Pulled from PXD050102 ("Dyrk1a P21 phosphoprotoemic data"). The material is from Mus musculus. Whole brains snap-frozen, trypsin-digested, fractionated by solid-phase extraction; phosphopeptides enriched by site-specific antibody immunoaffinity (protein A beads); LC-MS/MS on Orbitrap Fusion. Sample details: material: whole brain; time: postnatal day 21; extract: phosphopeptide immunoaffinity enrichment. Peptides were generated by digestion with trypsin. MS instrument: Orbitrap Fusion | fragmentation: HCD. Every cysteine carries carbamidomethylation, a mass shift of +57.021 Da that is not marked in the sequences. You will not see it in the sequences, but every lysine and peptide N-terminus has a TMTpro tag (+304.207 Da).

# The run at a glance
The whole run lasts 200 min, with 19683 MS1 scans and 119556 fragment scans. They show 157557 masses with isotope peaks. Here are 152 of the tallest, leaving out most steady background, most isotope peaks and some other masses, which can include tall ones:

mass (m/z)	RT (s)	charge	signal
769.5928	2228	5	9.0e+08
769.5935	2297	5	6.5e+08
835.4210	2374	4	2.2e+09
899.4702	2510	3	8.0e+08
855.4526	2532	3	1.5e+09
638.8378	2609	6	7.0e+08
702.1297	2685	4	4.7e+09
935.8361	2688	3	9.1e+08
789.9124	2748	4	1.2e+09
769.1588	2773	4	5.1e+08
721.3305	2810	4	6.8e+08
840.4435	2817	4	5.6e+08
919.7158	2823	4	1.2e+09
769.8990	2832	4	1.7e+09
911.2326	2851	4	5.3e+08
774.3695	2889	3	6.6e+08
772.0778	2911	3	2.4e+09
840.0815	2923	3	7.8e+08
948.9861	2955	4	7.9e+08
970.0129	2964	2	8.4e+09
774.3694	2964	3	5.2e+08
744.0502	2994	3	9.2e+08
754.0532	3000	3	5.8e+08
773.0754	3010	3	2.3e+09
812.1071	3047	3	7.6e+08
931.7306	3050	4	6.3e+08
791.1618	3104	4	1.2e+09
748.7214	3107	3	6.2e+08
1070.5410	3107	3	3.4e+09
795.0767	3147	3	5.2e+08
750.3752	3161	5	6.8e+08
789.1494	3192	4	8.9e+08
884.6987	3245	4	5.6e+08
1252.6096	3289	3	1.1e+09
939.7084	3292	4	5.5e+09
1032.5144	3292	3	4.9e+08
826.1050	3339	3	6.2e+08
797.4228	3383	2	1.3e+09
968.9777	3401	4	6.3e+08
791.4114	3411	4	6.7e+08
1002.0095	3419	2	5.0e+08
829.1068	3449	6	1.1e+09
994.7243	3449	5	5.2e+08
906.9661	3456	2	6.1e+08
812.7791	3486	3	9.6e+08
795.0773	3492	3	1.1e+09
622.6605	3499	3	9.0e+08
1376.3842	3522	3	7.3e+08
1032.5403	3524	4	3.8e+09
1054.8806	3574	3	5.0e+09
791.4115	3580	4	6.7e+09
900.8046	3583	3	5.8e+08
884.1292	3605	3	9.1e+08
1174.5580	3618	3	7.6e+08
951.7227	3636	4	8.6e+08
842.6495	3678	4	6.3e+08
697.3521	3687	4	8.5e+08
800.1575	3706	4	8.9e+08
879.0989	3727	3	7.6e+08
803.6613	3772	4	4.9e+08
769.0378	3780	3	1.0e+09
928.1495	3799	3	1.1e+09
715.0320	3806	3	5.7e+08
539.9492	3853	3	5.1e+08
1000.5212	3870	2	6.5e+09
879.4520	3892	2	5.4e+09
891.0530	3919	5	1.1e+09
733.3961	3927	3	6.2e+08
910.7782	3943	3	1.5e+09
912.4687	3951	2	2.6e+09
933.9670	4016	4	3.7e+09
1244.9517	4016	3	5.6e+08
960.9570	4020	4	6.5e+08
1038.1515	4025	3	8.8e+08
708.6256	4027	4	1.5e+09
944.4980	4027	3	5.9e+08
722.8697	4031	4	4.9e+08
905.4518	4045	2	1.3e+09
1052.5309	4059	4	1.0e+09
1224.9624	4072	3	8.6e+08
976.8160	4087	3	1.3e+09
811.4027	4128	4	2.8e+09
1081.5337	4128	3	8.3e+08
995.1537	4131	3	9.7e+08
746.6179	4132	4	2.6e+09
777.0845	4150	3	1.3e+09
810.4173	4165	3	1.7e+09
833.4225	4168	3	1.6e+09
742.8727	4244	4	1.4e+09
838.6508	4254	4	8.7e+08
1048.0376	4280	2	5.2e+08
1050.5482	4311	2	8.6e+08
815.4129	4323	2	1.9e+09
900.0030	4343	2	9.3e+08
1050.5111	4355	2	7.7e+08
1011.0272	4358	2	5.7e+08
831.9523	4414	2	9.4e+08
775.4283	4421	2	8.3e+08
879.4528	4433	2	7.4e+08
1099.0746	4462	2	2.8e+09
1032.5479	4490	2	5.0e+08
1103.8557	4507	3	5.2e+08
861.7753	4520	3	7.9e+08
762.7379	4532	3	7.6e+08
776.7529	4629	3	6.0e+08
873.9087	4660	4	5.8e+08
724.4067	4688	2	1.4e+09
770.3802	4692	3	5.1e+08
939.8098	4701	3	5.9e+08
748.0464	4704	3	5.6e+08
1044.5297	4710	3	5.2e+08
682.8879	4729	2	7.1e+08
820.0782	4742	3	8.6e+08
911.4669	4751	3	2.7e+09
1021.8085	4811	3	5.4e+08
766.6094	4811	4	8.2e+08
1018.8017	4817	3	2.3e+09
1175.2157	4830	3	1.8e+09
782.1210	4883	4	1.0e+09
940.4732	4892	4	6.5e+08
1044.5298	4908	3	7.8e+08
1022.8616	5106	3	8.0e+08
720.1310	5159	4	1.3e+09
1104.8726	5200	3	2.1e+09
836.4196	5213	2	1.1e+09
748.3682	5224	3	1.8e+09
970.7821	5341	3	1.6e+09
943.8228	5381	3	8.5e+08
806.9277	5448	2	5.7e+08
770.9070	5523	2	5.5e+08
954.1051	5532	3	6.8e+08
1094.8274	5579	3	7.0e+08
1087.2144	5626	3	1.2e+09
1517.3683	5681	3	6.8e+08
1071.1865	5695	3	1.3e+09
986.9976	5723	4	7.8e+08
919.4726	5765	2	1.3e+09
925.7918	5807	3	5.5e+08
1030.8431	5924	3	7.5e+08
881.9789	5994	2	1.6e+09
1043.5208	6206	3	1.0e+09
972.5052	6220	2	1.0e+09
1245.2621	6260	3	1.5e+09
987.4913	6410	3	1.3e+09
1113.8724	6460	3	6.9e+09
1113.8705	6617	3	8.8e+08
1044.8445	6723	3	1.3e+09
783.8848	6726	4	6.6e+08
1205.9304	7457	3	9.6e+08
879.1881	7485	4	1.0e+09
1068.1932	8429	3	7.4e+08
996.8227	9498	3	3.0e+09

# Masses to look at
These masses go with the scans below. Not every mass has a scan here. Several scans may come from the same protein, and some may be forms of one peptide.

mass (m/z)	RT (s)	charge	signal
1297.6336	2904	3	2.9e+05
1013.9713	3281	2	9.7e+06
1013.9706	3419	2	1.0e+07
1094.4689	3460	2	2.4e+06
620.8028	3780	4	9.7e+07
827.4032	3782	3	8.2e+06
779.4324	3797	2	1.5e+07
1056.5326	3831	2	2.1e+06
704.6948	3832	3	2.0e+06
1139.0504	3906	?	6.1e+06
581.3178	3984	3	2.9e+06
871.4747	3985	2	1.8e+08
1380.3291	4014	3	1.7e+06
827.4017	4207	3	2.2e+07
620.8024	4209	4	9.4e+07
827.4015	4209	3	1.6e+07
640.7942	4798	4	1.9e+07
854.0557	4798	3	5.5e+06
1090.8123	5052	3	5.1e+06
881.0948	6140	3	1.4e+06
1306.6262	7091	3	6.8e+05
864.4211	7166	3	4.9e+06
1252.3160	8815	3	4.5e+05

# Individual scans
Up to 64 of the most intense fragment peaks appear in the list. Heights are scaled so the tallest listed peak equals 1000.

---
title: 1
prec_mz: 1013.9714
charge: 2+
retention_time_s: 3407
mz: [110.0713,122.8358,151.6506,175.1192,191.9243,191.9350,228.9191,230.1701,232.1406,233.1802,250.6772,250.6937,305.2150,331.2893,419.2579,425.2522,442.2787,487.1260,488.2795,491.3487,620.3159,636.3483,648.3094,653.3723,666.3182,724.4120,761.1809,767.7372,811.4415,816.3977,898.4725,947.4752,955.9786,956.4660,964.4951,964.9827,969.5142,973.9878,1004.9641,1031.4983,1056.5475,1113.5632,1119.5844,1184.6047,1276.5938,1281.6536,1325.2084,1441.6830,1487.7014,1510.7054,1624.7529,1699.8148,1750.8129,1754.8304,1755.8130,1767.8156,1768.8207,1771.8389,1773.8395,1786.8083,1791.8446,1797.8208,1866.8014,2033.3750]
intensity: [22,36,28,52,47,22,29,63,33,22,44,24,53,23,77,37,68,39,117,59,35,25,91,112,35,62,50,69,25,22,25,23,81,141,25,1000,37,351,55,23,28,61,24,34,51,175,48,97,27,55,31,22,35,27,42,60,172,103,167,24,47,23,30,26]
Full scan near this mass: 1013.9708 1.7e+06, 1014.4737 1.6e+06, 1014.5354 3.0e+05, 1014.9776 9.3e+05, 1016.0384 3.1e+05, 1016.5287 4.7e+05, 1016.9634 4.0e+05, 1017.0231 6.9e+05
Proposed peptide: NS(ph)CPAGSASSAPNPLGR [confident]
Marked peaks:
mz,ion
175.12,y1
232.14,y2
305.22,tag ion
419.26,b1
425.25,y4-NH3
442.28,y4
488.28,b2-H3PO4
636.35,y6-NH3
648.31,b3-H3PO4
653.37,y6
724.41,y7
811.44,y8
816.40,b5-H3PO4
898.47,y9
964.98,parent-H3PO4^2
969.51,y10
1004.96,parent-H2O^2
1031.50,b8-H3PO4
1056.55,y11
1113.56,y12
1184.60,y13
1276.59,b11-H3PO4
1281.65,y14
1441.68,y15
1487.70,b13-H3PO4
1510.71,y16-H3PO4
1754.83,b16-H3PO4

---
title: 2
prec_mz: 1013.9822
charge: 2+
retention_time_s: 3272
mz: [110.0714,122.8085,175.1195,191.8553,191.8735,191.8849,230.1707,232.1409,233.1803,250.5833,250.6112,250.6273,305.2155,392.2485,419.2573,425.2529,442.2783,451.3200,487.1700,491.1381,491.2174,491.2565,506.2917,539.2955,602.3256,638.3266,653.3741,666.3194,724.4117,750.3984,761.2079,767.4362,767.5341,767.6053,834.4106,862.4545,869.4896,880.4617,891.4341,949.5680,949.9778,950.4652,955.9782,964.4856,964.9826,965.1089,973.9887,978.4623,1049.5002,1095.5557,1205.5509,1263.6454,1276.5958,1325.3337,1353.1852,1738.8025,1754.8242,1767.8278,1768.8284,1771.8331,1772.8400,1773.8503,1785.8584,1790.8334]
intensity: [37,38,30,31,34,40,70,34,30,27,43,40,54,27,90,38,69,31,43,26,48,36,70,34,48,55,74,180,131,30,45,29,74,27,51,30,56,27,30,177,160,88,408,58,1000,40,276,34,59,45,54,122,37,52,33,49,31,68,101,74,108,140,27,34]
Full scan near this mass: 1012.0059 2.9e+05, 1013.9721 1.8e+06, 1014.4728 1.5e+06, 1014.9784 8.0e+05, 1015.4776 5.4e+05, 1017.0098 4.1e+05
The same precursor as scan 1, but 2 min earlier. A modification may sit on another residue here, which would move the fragments between the two sites. Shared peaks include scan 1's b1, y1, y2, y4, y6 and y7.
Proposed peptide: NSCPAGSASS(ph)APNPLGR [leaning]; else NSCPAGSAS(ph)SAPNPLGR [doubtful]
Marked peaks for the first candidate:
mz,ion
175.12,y1
232.14,y2
305.22,tag ion
419.26,b1
425.25,y4-NH3
442.28,y4
506.29,b2
539.30,y5-NH3
638.33,a3
653.37,y6
666.32,b3
724.41,y7
834.41,b5
880.46,y9-H3PO4
891.43,b6
950.47,a7
964.98,parent-H3PO4^2
978.46,b7
1049.50,b8
1095.56,y12-H3PO4
1205.55,b10-H3PO4
1263.65,y14-H3PO4
1276.60,b11-H3PO4

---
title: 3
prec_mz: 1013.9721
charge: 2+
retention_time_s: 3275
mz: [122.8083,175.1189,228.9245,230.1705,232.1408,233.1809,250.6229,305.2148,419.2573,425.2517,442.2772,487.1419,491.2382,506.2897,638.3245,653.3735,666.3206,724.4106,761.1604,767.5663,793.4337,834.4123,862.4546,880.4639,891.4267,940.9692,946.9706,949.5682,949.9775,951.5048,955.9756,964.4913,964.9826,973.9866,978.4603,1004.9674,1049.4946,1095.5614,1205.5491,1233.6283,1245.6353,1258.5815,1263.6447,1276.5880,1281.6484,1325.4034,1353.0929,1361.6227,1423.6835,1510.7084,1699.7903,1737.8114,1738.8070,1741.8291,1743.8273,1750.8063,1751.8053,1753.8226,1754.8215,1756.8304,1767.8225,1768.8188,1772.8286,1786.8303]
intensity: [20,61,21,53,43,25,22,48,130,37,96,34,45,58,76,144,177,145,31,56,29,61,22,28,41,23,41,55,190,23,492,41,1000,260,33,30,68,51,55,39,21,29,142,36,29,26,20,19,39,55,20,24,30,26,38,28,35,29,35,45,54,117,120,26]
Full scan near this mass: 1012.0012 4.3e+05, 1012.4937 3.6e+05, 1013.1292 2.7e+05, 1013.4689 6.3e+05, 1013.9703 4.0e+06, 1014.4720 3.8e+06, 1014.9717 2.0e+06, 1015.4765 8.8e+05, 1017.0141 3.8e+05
Same precursor as scan 1, but 2 min earlier. A modification may sit on another residue here, which would move the fragments between the two sites. Recurring here: that scan's b1, y1, y2, y4, y6 and y7.
Proposed peptide: NSCPAGSASS(ph)APNPLGR [fairly confident]; else NSCPAGSAS(ph)SAPNPLGR [doubtful]
Marked peaks for the first candidate:
mz,ion
175.12,y1
232.14,y2
305.21,tag ion
419.26,b1
425.25,y4-NH3
442.28,y4
506.29,b2
638.32,a3
653.37,y6
666.32,b3
724.41,y7
793.43,y8-H3PO4
834.41,b5
880.46,y9-H3PO4
891.43,b6
951.50,y10-H3PO4
964.98,parent-H3PO4^2
978.46,b7
1004.97,parent-H2O^2
1049.49,b8
1095.56,y12-H3PO4
1205.55,b10-H3PO4
1263.64,y14-H3PO4
1276.59,b11-H3PO4
1361.62,y14
1423.68,y15-H3PO4
1510.71,y16-H3PO4

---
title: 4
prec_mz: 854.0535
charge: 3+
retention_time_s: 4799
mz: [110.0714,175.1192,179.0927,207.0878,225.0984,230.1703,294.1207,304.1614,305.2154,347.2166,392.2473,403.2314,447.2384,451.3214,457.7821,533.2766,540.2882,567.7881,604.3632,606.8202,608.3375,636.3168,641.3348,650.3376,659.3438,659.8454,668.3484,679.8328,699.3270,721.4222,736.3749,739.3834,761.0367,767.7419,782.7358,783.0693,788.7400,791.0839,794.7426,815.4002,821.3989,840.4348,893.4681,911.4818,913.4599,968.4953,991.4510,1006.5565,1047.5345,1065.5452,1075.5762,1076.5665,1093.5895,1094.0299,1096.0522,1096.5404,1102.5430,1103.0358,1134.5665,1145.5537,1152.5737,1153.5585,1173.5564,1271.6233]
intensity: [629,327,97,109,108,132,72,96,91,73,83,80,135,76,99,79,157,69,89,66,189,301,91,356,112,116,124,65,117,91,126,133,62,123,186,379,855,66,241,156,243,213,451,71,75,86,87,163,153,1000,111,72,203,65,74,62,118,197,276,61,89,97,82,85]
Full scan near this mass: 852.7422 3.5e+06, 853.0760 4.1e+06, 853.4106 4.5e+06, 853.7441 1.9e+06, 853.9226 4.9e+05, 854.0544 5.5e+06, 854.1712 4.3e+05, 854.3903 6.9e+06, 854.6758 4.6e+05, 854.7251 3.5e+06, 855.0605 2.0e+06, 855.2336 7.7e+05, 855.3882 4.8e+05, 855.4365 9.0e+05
Proposed peptide: SFS(ph)LGDLSHS(ph)PQTAQHVER [fairly confident]; else S(ph)FSLGDLSHS(ph)PQTAQHVER [doubtful]
Marked peaks for the first candidate:
mz,ion
110.07,immonium H
175.12,y1
207.09,internal SH-H2O
225.10,internal SH
304.16,y2
305.22,tag ion
392.25,b1
403.23,y3
533.28,y9^2
540.29,y4
567.79,y10-H3PO4^2
608.34,b3-H3PO4
636.32,y11-H3PO4^2
650.34,y5-H2O
668.35,y5
679.83,y12-H3PO4^2
699.33,b10-H3PO4^2
721.42,b4-H3PO4
736.37,y13-H3PO4^2
739.38,y6
821.40,parent-H3PO4^3
840.43,y7
893.47,b6-H3PO4
968.50,y8
991.45,b6
1006.56,b7-H3PO4
1047.53,y9-H2O
1065.55,y9
1093.59,b8-H3PO4
1134.57,y10-H3PO4
1173.56,b8-H2O
1271.62,y11-H3PO4

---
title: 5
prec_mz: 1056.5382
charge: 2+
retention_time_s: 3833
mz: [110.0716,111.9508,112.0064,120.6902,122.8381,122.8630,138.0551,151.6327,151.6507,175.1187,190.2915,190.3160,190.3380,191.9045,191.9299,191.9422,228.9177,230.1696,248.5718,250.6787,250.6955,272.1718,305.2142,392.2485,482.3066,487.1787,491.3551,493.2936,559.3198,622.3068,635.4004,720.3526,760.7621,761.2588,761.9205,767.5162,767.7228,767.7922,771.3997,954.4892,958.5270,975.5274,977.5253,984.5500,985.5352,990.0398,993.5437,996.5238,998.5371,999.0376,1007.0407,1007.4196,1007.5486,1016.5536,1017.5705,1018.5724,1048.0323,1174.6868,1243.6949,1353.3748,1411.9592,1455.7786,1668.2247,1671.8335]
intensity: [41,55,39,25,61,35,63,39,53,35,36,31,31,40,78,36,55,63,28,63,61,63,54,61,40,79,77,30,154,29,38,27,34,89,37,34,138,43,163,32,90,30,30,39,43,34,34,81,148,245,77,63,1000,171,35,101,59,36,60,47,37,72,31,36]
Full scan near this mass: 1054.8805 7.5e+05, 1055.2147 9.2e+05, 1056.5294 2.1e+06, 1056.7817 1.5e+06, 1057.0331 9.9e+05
Proposed peptide: STPLTVDRS(ph)PDSSLPR [confident]
Marked peaks:
mz,ion
175.12,y1
272.17,y2
305.21,tag ion
392.25,b1
493.29,b2
559.32,y5
771.40,y7
996.52,y9-H3PO4
1007.55,parent-H3PO4^2
1018.57,b7
1048.03,parent-NH3^2
1243.69,b9-H3PO4
1455.78,b11-H3PO4

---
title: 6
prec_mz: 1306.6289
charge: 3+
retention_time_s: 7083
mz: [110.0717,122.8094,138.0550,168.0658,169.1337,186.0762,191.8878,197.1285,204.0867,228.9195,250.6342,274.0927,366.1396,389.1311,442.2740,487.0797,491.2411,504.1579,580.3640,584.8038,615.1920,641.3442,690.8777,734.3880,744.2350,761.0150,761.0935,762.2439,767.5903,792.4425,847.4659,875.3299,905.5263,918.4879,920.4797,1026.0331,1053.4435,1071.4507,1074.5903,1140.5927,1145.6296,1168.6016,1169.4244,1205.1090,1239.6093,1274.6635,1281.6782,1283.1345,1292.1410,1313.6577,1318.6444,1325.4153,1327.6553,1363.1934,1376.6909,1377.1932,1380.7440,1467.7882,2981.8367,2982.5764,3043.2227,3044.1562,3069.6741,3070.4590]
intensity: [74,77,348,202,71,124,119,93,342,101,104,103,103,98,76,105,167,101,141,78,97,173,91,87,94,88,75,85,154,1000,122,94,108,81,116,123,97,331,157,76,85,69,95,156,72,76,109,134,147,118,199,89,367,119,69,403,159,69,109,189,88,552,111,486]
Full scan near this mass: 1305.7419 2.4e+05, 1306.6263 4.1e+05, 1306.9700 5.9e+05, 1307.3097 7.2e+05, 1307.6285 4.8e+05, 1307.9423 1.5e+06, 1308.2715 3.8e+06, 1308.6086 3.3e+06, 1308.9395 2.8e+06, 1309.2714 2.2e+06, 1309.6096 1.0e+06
Proposed peptide: HYELAGVAEGWEEGTEAS(ph)PSTVQEAIPDKE [tentative]; else HYELAGVAEGWEEGTEASPS(ph)TVQEAIPDKE [doubtful]; else HYELAGVAEGWEEGT(ph)EASPSTVQEAIPDKE [doubtful]; else HYELAGVAEGWEEGTEASPST(ph)VQEAIPDKE [doubtful]
Marked peaks for the first candidate:
mz,ion
110.07,immonium H
442.27,b1
580.36,y2
792.44,y4
847.47,b4
905.53,y5
1074.59,b7
1145.63,b8
1274.66,b9

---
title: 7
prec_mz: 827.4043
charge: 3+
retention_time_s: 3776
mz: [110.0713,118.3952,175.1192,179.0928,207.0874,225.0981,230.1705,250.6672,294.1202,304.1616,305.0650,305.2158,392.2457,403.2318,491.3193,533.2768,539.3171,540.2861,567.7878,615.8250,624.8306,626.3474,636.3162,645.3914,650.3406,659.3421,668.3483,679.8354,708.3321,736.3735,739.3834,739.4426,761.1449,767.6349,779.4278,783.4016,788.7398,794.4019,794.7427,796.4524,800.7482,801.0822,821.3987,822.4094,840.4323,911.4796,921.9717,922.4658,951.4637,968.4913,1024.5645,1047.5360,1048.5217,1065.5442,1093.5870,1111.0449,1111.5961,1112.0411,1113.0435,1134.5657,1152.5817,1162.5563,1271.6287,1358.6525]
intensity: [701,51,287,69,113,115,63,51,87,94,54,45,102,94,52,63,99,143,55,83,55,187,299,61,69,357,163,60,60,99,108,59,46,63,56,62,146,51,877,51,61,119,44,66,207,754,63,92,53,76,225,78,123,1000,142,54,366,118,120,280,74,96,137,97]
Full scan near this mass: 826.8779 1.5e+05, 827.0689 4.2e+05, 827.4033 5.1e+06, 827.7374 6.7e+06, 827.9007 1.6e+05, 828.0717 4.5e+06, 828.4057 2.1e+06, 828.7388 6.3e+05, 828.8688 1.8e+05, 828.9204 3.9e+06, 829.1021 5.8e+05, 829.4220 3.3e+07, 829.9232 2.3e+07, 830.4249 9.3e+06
Compared with scan 4, the neutral mass is about 79.95 Da lighter. Recurring here: scan 4's y3, y4, y5, y6, y7, y8, y9 and y9^2.
Proposed peptide: SFSLGDLSHS(ph)PQTAQHVER [confident]
Marked peaks:
mz,ion
110.07,immonium H
175.12,y1
207.09,internal SH-H2O
225.10,internal SH
304.16,y2
305.07,internal HS(ph)
305.22,tag ion
392.25,b1
403.23,y3
533.28,y9^2
539.32,b2
540.29,y4
567.79,y10-H3PO4^2
615.83,b9-H2O^2
624.83,b9^2
626.35,b3
636.32,y11-H3PO4^2
650.34,y5-H2O
659.34,b10-H3PO4^2
668.35,y5
679.84,y12-H3PO4^2
708.33,b10^2
736.37,y13-H3PO4^2
739.38,y6
794.74,parent-H3PO4^3
796.45,b5
821.40,parent-H2O^3
840.43,y7
911.48,b6
921.97,b15-H3PO4^2
922.47,b15-H3PO4^2 iso1
951.46,y8-NH3
968.49,y8
1024.56,b7
1047.54,y9-H2O
1048.52,y9-NH3
1065.54,y9
1093.59,b8-H2O
1111.60,b8
1134.57,y10-H3PO4
1271.63,y11-H3PO4
1358.65,y12-H3PO4

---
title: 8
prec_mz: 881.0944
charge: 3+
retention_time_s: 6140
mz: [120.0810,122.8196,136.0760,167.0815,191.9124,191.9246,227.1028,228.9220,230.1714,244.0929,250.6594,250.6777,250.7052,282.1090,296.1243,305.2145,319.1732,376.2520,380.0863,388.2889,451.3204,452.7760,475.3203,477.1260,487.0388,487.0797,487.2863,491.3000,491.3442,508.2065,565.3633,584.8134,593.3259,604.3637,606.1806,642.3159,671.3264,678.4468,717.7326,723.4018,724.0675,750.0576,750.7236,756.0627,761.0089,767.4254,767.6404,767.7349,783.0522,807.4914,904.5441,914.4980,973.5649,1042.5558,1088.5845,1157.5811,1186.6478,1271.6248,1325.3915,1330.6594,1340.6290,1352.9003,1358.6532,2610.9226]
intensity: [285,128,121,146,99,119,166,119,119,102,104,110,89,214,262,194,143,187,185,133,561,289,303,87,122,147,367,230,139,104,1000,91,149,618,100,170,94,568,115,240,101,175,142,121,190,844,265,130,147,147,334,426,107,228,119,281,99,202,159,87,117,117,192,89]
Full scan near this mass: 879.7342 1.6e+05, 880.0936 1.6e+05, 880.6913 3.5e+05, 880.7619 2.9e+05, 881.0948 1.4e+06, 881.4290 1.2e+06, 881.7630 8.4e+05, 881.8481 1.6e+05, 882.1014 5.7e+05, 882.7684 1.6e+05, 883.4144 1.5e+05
Proposed peptide: AVEYFQDNSPDS(ph)PELNK [confident]
Marked peaks:
mz,ion
120.08,immonium F
136.08,immonium Y
227.10,internal PE
244.09,internal QD
305.21,tag ion
376.25,b1
380.09,internal PDS(ph)
451.32,y1
452.78,y5^2
475.32,b2
487.29,y6-H3PO4^2
565.36,y2
593.33,y8-H3PO4^2
604.36,b3
606.18,internal PDS(ph)PE
642.32,y8^2
678.45,y3
767.43,b4
807.49,y4
904.54,y5
914.50,b5
973.56,y6-H3PO4
1042.56,b6
1088.58,y7-H3PO4
1157.58,b7
1271.62,b8
1330.66,a9
1358.65,b9

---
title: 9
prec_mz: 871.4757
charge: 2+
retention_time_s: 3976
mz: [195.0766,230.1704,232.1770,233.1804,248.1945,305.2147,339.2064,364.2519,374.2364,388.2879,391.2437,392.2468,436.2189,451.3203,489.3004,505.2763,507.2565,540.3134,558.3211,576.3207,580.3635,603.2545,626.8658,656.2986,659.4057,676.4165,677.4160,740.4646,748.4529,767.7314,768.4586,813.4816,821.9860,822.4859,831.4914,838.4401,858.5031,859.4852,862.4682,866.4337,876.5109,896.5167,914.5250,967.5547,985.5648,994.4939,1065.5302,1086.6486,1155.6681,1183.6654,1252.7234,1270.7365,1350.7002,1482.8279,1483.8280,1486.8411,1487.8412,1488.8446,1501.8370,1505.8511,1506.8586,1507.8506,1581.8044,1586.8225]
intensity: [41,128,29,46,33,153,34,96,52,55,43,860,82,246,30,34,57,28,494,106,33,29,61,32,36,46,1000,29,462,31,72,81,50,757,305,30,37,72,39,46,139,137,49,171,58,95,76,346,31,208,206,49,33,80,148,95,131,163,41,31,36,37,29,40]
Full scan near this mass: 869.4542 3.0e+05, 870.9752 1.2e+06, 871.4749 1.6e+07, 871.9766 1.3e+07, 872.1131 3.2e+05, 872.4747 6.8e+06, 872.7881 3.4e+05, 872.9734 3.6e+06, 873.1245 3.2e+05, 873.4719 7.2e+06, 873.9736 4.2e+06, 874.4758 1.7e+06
Proposed peptide: SPS(ph)PLQAPEK [confident]
Marked peaks:
mz,ion
305.21,tag ion
364.25,a1
392.25,b1
451.32,y1
489.30,b2
558.32,b3-H3PO4
580.36,y2
603.25,internal PS(ph)PLQ
626.87,y9-H3PO4^2
656.30,b3
659.41,y3-H2O
677.42,y3
748.45,y4
768.46,b5-H3PO4
822.49,parent-H3PO4^2
838.44,a5
858.50,y5-H2O
859.49,y5-NH3
862.47,parent-H2O^2
866.43,b5
876.51,y5
896.52,b6-H3PO4
967.55,b7-H3PO4
994.49,b6
1065.53,b7
1086.65,y7
1155.67,y8-H3PO4
1252.72,y9-H3PO4
1350.70,y9

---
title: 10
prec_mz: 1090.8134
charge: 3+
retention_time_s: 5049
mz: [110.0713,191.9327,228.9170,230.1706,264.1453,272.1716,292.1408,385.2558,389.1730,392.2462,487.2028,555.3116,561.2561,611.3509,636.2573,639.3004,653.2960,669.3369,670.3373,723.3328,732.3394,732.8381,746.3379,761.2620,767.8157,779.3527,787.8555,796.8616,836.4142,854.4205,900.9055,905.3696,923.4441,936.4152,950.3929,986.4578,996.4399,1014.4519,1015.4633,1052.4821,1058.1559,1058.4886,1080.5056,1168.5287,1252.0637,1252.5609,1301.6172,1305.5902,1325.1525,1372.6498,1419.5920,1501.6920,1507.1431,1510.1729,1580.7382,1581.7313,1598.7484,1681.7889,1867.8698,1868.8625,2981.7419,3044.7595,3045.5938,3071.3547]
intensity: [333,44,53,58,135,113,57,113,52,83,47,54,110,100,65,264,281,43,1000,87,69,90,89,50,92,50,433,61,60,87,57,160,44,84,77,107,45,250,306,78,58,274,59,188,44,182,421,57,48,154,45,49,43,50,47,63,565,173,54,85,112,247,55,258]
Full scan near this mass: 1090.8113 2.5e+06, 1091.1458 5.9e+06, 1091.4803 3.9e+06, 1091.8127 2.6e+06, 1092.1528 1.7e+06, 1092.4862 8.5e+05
Proposed peptide: SYDPSCPGHWT(ph)PEAPSSGTTCPELPR [confident]
Marked peaks:
mz,ion
110.07,immonium H
272.17,y2
292.14,internal PGH
385.26,y3
392.25,b1
555.31,b2
611.35,y5
636.26,internal PSCPGH
653.30,b9^2
670.34,b3
746.34,b10^2
787.86,b11-H3PO4^2
836.41,b5-H2O
854.42,b5
900.91,b13-H3PO4^2
936.42,b14-H3PO4^2
986.46,a6
996.44,b6-H2O
1014.45,b6
1015.46,b6 iso1
1058.16,parent-H3PO4^3
1168.53,b8
1252.06,y23-H3PO4^2
1301.62,y12
1305.59,b9
1372.65,y13
1501.69,y14
1580.74,y15-H2O
1581.73,y15-NH3
1598.75,y15
1681.79,y16-H3PO4
1867.87,y17-H3PO4
1868.86,y17-H3PO4 iso1

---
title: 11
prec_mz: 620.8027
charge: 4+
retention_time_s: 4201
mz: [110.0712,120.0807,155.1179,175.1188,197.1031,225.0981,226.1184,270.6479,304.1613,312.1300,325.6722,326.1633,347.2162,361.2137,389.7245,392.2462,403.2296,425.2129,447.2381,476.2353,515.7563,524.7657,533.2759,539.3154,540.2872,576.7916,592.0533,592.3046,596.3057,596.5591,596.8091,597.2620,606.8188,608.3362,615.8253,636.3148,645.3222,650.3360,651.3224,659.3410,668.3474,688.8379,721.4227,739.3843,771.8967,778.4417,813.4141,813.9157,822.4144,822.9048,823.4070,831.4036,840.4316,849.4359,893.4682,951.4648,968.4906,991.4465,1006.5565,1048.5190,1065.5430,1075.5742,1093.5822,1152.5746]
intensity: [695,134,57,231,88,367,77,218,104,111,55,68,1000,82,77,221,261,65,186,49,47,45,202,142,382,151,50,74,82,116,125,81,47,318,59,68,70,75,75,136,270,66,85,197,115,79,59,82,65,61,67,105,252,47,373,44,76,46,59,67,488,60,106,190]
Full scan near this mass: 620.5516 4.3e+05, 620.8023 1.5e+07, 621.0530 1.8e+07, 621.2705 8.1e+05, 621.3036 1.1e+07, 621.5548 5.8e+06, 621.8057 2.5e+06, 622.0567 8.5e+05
The same neutral mass as scan 7, at another charge, but 7 min later. A modification may sit on another residue here, which would move the fragments between the two sites. Recurring here: scan 7's y3, y4, y5, y6, y7, y8, y9 and y9^2.
Proposed peptide: SFS(ph)LGDLSHSPQTAQHVER [confident]
Marked peaks:
mz,ion
110.07,immonium H
120.08,immonium F
175.12,y1
197.10,internal SH-CO
225.10,internal SH
226.12,internal PQ
270.65,y4^2
304.16,y2
312.13,internal SHS
325.67,y5-H2O^2
326.16,y5-NH3^2
392.25,b1
403.23,y3
425.21,internal LSHS
476.24,y8-NH3^2
524.77,y9-NH3^2
533.28,y9^2
539.32,b2
540.29,y4
576.79,y10^2
592.30,y16^3
596.31,parent-H3PO4^4
596.56,parent-H3PO4^4 iso1
596.81,parent-H3PO4^4 iso2
608.34,b3-H3PO4
615.83,b9-H3PO4^2
636.31,y11-H2O^2
645.32,y11^2
650.34,y5-H2O
651.32,y5-NH3
659.34,b10-H3PO4^2
668.35,y5
688.84,y12^2
721.42,b4-H3PO4
739.38,y6
771.90,b12-H3PO4^2
778.44,b5-H3PO4
822.41,y7-H2O
823.41,y7-NH3
831.40,y15^2
840.43,y7
893.47,b6-H3PO4
951.46,y8-NH3
968.49,y8
991.45,b6
1006.56,b7-H3PO4
1048.52,y9-NH3
1065.54,y9
1093.58,b8-H3PO4
1152.57,y10

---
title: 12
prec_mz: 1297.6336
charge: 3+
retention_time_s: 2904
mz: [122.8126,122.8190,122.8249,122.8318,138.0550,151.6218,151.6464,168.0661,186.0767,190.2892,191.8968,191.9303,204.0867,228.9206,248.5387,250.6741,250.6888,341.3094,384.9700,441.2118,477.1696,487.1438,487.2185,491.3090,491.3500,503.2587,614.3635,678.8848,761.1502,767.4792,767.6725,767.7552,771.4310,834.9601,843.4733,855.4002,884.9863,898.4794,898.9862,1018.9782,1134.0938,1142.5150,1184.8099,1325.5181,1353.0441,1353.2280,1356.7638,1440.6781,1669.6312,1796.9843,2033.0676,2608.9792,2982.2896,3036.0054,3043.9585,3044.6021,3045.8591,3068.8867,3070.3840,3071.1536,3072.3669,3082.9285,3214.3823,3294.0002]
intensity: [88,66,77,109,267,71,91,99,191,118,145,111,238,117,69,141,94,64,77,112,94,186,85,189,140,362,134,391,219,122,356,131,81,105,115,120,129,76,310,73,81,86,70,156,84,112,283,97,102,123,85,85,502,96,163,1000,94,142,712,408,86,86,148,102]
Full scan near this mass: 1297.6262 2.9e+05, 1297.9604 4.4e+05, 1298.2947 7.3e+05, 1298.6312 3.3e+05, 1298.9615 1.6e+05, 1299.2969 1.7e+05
Proposed peptide: KSSSTQEPSQQPASSGASPLSASEGPES(ph)PGSSR [fairly confident]
Marked peaks:
mz,ion
503.26,y5
614.36,b6^2
678.88,b7^2
834.96,b10^2
855.40,y9-H3PO4
898.99,b11^2
1134.09,b17^2
1142.52,y12-H3PO4
1356.76,b7

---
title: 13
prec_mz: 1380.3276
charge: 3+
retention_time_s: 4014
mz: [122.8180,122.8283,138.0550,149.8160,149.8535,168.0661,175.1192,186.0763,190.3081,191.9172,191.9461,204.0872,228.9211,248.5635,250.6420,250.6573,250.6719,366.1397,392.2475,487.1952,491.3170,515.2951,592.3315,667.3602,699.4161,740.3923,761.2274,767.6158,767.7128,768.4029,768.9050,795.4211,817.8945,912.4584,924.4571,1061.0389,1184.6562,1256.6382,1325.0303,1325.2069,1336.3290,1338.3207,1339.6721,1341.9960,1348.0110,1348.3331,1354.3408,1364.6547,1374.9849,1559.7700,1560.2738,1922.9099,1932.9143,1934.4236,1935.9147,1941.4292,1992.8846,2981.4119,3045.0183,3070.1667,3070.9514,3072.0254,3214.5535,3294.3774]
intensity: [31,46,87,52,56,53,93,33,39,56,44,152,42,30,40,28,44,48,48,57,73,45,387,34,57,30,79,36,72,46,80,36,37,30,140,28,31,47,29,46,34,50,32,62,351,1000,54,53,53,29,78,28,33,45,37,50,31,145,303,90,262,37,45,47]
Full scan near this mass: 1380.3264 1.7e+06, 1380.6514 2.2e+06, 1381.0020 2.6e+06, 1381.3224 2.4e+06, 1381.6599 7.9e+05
Proposed peptide: SSSTQEPSQQPASSGASPLSASEGPES(ph)PGSSRPSVAGLR [fairly confident]
Marked peaks:
mz,ion
175.12,y1
392.25,b1
515.30,y10^2
592.33,y12^2
667.36,b4
699.42,y7
768.40,y16-H3PO4^2
768.91,y16-H3PO4^2 iso1
795.42,b5
924.46,b6
1364.65,b10

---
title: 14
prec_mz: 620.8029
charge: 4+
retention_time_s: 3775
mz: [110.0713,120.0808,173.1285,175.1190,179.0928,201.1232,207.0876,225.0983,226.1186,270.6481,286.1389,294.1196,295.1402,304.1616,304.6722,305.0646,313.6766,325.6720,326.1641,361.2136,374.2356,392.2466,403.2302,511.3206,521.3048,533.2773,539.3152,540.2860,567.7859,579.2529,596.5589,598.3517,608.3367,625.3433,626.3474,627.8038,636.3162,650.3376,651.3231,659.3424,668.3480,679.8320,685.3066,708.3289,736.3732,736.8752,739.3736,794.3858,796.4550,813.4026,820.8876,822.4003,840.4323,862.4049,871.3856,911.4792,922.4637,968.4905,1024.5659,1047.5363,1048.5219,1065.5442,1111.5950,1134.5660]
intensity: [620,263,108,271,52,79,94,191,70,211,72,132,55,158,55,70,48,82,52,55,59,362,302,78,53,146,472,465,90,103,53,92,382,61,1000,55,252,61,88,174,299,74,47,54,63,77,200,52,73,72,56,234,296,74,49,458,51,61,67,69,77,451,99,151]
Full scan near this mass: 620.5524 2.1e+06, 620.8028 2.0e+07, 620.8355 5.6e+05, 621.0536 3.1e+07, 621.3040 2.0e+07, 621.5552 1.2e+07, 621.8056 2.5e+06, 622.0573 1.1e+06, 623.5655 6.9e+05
Same precursor as scan 11, but 7 min earlier. A modification may sit on another residue here, which would move the fragments between the two sites. The peaks in common include that scan's y3, y4, y4^2, y5, y7, y8, y9 and y9^2.
Proposed peptide: SFSLGDLSHS(ph)PQTAQHVER [confident]
Marked peaks:
mz,ion
110.07,immonium H
120.08,immonium F
173.13,internal SL-CO
175.12,y1
201.12,internal SL
207.09,internal SH-H2O
225.10,internal SH
226.12,internal PQ
270.65,y4^2
286.14,internal LGD
304.16,y2
305.06,internal HS(ph)
325.67,y5-H2O^2
326.16,y5-NH3^2
392.25,b1
403.23,y3
511.32,a2
521.30,b2-H2O
533.28,y9^2
539.32,b2
540.29,y4
567.79,y10-H3PO4^2
598.35,a3
608.34,b3-H2O
626.35,b3
636.32,y11-H3PO4^2
650.34,y5-H2O
651.32,y5-NH3
659.34,b10-H3PO4^2
668.35,y5
679.83,y12-H3PO4^2
685.31,y11^2
708.33,b10^2
736.37,y13-H3PO4^2
736.88,y13-H3PO4^2 iso1
796.46,b5
820.89,b12^2
822.40,y15-H3PO4^2
840.43,y7
862.40,b13-H2O^2
871.39,y15^2
911.48,b6
922.46,y17-H3PO4^2
968.49,y8
1024.57,b7
1047.54,y9-H2O
1048.52,y9-NH3
1065.54,y9
1111.60,b8
1134.57,y10-H3PO4

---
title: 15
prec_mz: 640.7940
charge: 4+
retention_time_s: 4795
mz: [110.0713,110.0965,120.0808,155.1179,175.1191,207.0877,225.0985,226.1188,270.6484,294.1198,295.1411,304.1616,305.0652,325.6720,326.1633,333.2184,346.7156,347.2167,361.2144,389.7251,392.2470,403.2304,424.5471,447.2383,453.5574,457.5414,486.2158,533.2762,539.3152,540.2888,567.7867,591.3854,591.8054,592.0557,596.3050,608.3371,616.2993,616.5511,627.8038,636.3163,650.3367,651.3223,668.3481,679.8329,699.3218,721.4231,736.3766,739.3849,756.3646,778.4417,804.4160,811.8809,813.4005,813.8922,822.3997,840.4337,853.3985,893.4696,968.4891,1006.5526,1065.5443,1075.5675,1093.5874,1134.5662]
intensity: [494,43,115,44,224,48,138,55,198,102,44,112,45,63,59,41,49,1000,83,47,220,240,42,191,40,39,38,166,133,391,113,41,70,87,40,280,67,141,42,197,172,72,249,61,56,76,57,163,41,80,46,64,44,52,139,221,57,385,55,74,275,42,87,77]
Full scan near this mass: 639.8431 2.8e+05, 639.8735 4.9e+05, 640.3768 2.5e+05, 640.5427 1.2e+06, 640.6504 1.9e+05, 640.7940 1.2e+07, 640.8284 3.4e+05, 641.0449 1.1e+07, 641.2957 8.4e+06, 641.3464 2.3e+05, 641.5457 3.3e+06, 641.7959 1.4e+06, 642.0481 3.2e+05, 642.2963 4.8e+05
The same neutral mass as scan 4, in a different charge state and at about the same time. Recurring here: that scan's y3, y4, y5, y6, y7, y8, y9 and y9^2.
Proposed peptide: SFS(ph)LGDLSHS(ph)PQTAQHVER [confident]
Marked peaks:
mz,ion
110.07,immonium H
120.08,immonium F
175.12,y1
207.09,internal SH-H2O
225.10,internal SH
226.12,internal PQ
270.65,y4^2
304.16,y2
305.07,internal HS(ph)
325.67,y5-H2O^2
326.16,y5-NH3^2
392.25,b1
403.23,y3
486.22,y12^3
533.28,y9^2
539.32,b2
540.29,y4
567.79,y10-H3PO4^2
608.34,b3-H3PO4
616.30,parent-H3PO4^4
616.55,parent-H3PO4^4 iso1
636.32,y11-H3PO4^2
650.34,y5-H2O
651.32,y5-NH3
668.35,y5
679.83,y12-H3PO4^2
699.32,b10-H3PO4^2
721.42,b4-H3PO4
736.38,y13-H3PO4^2
739.38,y6
778.44,b5-H3PO4
811.88,b12-H3PO4^2
822.40,y15-H3PO4^2
840.43,y7
893.47,b6-H3PO4
968.49,y8
1006.55,b7-H3PO4
1065.54,y9
1093.59,b8-H3PO4
1134.57,y10-H3PO4

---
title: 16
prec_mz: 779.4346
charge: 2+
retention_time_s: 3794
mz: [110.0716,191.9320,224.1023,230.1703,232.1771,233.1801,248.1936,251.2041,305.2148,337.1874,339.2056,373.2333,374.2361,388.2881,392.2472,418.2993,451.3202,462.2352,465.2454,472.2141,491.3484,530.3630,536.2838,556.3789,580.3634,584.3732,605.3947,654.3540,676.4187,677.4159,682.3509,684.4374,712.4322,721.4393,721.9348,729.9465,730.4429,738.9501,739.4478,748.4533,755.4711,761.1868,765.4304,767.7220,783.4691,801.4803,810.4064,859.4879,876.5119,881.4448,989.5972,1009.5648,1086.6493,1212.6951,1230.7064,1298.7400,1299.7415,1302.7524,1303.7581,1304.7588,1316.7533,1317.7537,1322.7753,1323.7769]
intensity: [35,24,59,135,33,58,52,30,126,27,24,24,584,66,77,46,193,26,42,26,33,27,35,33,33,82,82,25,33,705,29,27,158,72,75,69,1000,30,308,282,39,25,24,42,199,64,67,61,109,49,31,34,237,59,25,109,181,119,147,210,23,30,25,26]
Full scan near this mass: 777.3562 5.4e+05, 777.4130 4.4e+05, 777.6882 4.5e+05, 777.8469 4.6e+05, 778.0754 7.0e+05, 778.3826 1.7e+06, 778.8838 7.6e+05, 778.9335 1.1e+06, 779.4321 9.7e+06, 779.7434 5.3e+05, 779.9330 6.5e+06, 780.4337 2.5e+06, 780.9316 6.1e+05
Against scan 9, the neutral mass is about 184.08 Da lighter. The peaks in common include scan 9's y1, y2, y3, y4, y5 and y7. Moved by the same mass: scan 9's b3 to 472.21 (b1 here), b5 to 682.35 (b3 here), b6 to 810.41 (b4 here), b7 to 881.44 (b5 here).
Proposed peptide: S(ph)PLQAPEK [confident]
Marked peaks:
mz,ion
305.21,tag ion
339.21,internal PLQ
451.32,y1
472.21,b1
580.36,y2
584.37,b3-H3PO4
654.35,a3
677.42,y3
682.35,b3
712.43,b4-H3PO4
730.44,parent-H3PO4^2
748.45,y4
783.47,b5-H3PO4
810.41,b4
859.49,y5-NH3
876.51,y5
881.44,b5
989.60,y6
1009.56,b7-H3PO4
1086.65,y7

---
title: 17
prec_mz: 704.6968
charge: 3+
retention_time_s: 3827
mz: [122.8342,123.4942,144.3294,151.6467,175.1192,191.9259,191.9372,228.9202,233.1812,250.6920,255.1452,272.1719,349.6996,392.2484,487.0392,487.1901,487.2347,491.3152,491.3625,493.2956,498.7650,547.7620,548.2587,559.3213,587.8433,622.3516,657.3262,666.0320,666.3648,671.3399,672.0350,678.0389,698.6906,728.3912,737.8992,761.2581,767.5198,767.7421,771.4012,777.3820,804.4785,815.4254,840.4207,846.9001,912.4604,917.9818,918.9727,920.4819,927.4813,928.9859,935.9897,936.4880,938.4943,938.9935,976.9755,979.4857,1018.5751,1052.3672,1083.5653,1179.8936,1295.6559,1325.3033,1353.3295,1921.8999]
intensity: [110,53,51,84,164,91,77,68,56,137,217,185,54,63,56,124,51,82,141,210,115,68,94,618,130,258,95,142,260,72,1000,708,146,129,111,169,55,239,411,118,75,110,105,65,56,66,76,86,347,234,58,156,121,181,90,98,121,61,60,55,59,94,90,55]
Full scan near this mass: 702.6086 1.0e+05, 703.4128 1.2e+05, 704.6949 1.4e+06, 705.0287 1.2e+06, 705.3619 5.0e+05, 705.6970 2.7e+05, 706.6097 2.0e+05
Same neutral mass as scan 5, in a different charge state and at about the same time. Shared peaks include that scan's b1, b2, b7, y1, y2, y5 and y7.
Proposed peptide: STPLTVDRS(ph)PDSSLPR [confident]
Marked peaks:
mz,ion
175.12,y1
255.15,y2-NH3
272.17,y2
392.25,b1
493.30,b2
498.77,y9-H3PO4^2
559.32,y5
587.84,b8^2
622.35,b9-H3PO4^2
657.33,y6-NH3
671.34,b9^2
672.04,parent-H3PO4^3
698.69,parent-H2O^3
728.39,b11-H3PO4^2
771.40,y7
777.38,b11^2
804.48,b5
815.43,b13-H3PO4^2
840.42,y8-H3PO4
1018.58,b7

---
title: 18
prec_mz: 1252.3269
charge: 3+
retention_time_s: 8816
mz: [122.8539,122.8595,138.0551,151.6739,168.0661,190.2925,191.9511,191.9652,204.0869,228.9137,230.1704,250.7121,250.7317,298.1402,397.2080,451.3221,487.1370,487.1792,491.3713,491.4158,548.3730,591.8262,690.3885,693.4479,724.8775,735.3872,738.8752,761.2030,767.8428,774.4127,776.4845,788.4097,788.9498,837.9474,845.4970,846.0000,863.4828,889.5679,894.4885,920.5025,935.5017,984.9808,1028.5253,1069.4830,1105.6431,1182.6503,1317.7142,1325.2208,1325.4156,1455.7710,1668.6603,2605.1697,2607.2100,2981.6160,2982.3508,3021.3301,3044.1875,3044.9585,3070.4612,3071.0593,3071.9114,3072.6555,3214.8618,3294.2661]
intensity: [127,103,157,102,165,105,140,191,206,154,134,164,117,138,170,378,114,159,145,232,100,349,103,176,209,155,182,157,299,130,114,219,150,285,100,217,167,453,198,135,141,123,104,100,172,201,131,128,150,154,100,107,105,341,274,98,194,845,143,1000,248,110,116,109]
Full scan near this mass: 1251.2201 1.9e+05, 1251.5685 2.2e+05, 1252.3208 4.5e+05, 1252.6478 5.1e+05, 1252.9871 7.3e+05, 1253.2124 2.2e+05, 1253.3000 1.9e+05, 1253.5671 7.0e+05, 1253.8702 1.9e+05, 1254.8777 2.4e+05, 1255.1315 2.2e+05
Proposed peptide: ASALSEHIS(ph)PVVVIPAEVSS(ph)PDSEPVLEK [leaning]; else ASALSEHIS(ph)PVVVIPAEVS(ph)SPDSEPVLEK [doubtful]
Marked peaks for the first candidate:
mz,ion
298.14,internal PAE
397.21,internal PAEV
451.32,y1
591.83,b9-H3PO4^2
693.45,y3
738.88,b11^2
788.41,b12^2
788.95,b13-H3PO4^2
837.95,b13^2
845.50,b14-H3PO4^2
863.48,b6
889.57,y5
894.49,b14^2
935.50,y15-H3PO4^2
1105.64,y7
1182.65,b9-H3PO4
1317.71,y9

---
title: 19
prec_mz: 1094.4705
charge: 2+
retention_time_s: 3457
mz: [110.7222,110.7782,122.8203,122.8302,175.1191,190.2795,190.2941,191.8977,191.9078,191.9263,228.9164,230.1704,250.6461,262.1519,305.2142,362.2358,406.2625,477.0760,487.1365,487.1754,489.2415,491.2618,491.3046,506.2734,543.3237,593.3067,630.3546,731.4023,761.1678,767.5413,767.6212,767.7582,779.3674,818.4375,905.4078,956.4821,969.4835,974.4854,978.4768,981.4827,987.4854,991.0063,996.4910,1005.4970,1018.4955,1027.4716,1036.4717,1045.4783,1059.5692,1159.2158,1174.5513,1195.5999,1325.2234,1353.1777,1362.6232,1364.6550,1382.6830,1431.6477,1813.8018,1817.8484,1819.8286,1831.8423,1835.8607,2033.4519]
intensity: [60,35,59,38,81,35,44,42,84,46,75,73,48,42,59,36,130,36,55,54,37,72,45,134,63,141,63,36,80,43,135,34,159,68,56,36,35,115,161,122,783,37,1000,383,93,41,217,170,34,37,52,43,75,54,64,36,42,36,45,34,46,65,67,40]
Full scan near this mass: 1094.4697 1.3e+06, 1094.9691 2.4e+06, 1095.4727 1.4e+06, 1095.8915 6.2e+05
Proposed peptide: THSTSSS(ph)IGS(ph)GESPFSR [tentative]; else THSTSS(ph)SIGS(ph)GESPFSR [doubtful]
Marked peaks for the first candidate:
mz,ion
175.12,y1
262.15,y2
305.21,tag ion
406.26,b1
489.24,y4-NH3
506.27,y4
543.32,b2
593.31,y5
630.35,b3
731.40,b4
779.37,y7
818.44,b5
905.41,y9-H3PO4
974.49,b7-H3PO4
1018.50,y10-H3PO4
1045.48,parent-H3PO4^2

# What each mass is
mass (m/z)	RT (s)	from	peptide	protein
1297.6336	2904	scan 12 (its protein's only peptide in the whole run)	KSSSTQEPSQQPASSGASPLSASEGPES(ph)PGSSR	Pdlim5 (rests on one peptide)
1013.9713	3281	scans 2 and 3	NSCPAGSASS(ph)APNPLGR (site uncertain)	Ccdc177
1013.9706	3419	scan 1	NS(ph)CPAGSASSAPNPLGR	Ccdc177
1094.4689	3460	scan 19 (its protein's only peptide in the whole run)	THSTSSS(ph)IGS(ph)GESPFSR (site uncertain)	Ndrg3 (rests on one peptide)
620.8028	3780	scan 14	SFSLGDLSHS(ph)PQTAQHVER	Ccdc177
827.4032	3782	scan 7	SFSLGDLSHS(ph)PQTAQHVER	Ccdc177
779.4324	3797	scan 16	S(ph)PLQAPEK	Efr3b
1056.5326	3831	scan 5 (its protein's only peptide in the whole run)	STPLTVDRS(ph)PDSSLPR	Pdzrn4 (rests on one peptide)
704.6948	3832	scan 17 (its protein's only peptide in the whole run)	STPLTVDRS(ph)PDSSLPR	Pdzrn4 (rests on one peptide)
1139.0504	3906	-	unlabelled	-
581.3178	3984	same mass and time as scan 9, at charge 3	SPS(ph)PLQAPEK	Efr3b
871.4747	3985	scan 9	SPS(ph)PLQAPEK	Efr3b
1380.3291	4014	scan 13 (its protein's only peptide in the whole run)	SSSTQEPSQQPASSGASPLSASEGPES(ph)PGSSRPSVAGLR	Pdlim5 (rests on one peptide)
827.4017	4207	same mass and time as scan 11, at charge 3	SFS(ph)LGDLSHSPQTAQHVER	Ccdc177
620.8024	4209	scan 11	SFS(ph)LGDLSHSPQTAQHVER	Ccdc177
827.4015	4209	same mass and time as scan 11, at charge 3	SFS(ph)LGDLSHSPQTAQHVER	Ccdc177
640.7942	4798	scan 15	SFS(ph)LGDLSHS(ph)PQTAQHVER	Ccdc177
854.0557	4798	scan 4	SFS(ph)LGDLSHS(ph)PQTAQHVER (site uncertain)	Ccdc177
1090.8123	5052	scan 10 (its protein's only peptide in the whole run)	SYDPSCPGHWT(ph)PEAPSSGTTCPELPR	Nol3 (rests on one peptide)
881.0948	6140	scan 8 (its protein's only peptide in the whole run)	AVEYFQDNSPDS(ph)PELNK	Exoc7 (rests on one peptide)
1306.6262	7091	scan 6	HYELAGVAEGWEEGTEAS(ph)PSTVQEAIPDKE (site uncertain)	Hip1
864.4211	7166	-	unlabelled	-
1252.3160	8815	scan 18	ASALSEHIS(ph)PVVVIPAEVSS(ph)PDSEPVLEK (site uncertain)	Hip1

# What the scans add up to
- Scans 1, 2, 3, 4, 7, 11, 14 and 15: 2 peptides of Coiled-coil domain-containing protein 177 (Ccdc177, Q3UHB8). These scans cover residues 272-288 and 301-319 of its 706 residues.
- Scans 6 and 18: 2 peptides of Huntingtin-interacting protein 1 (Hip1, Q8VD75). These scans cover residues 301-329 and 1000-1029 of its 1029 residues.
- Scans 9 and 16: 2 peptides of Protein EFR3 homolog B (Efr3b, Q6ZQ18). These scans cover residues 214-223 of its 817 residues.
- Scans 12 and 13: 2 peptides of ENH isoform 1e (Pdlim5, D9J302). These scans cover residues 328-367 of its 614 residues.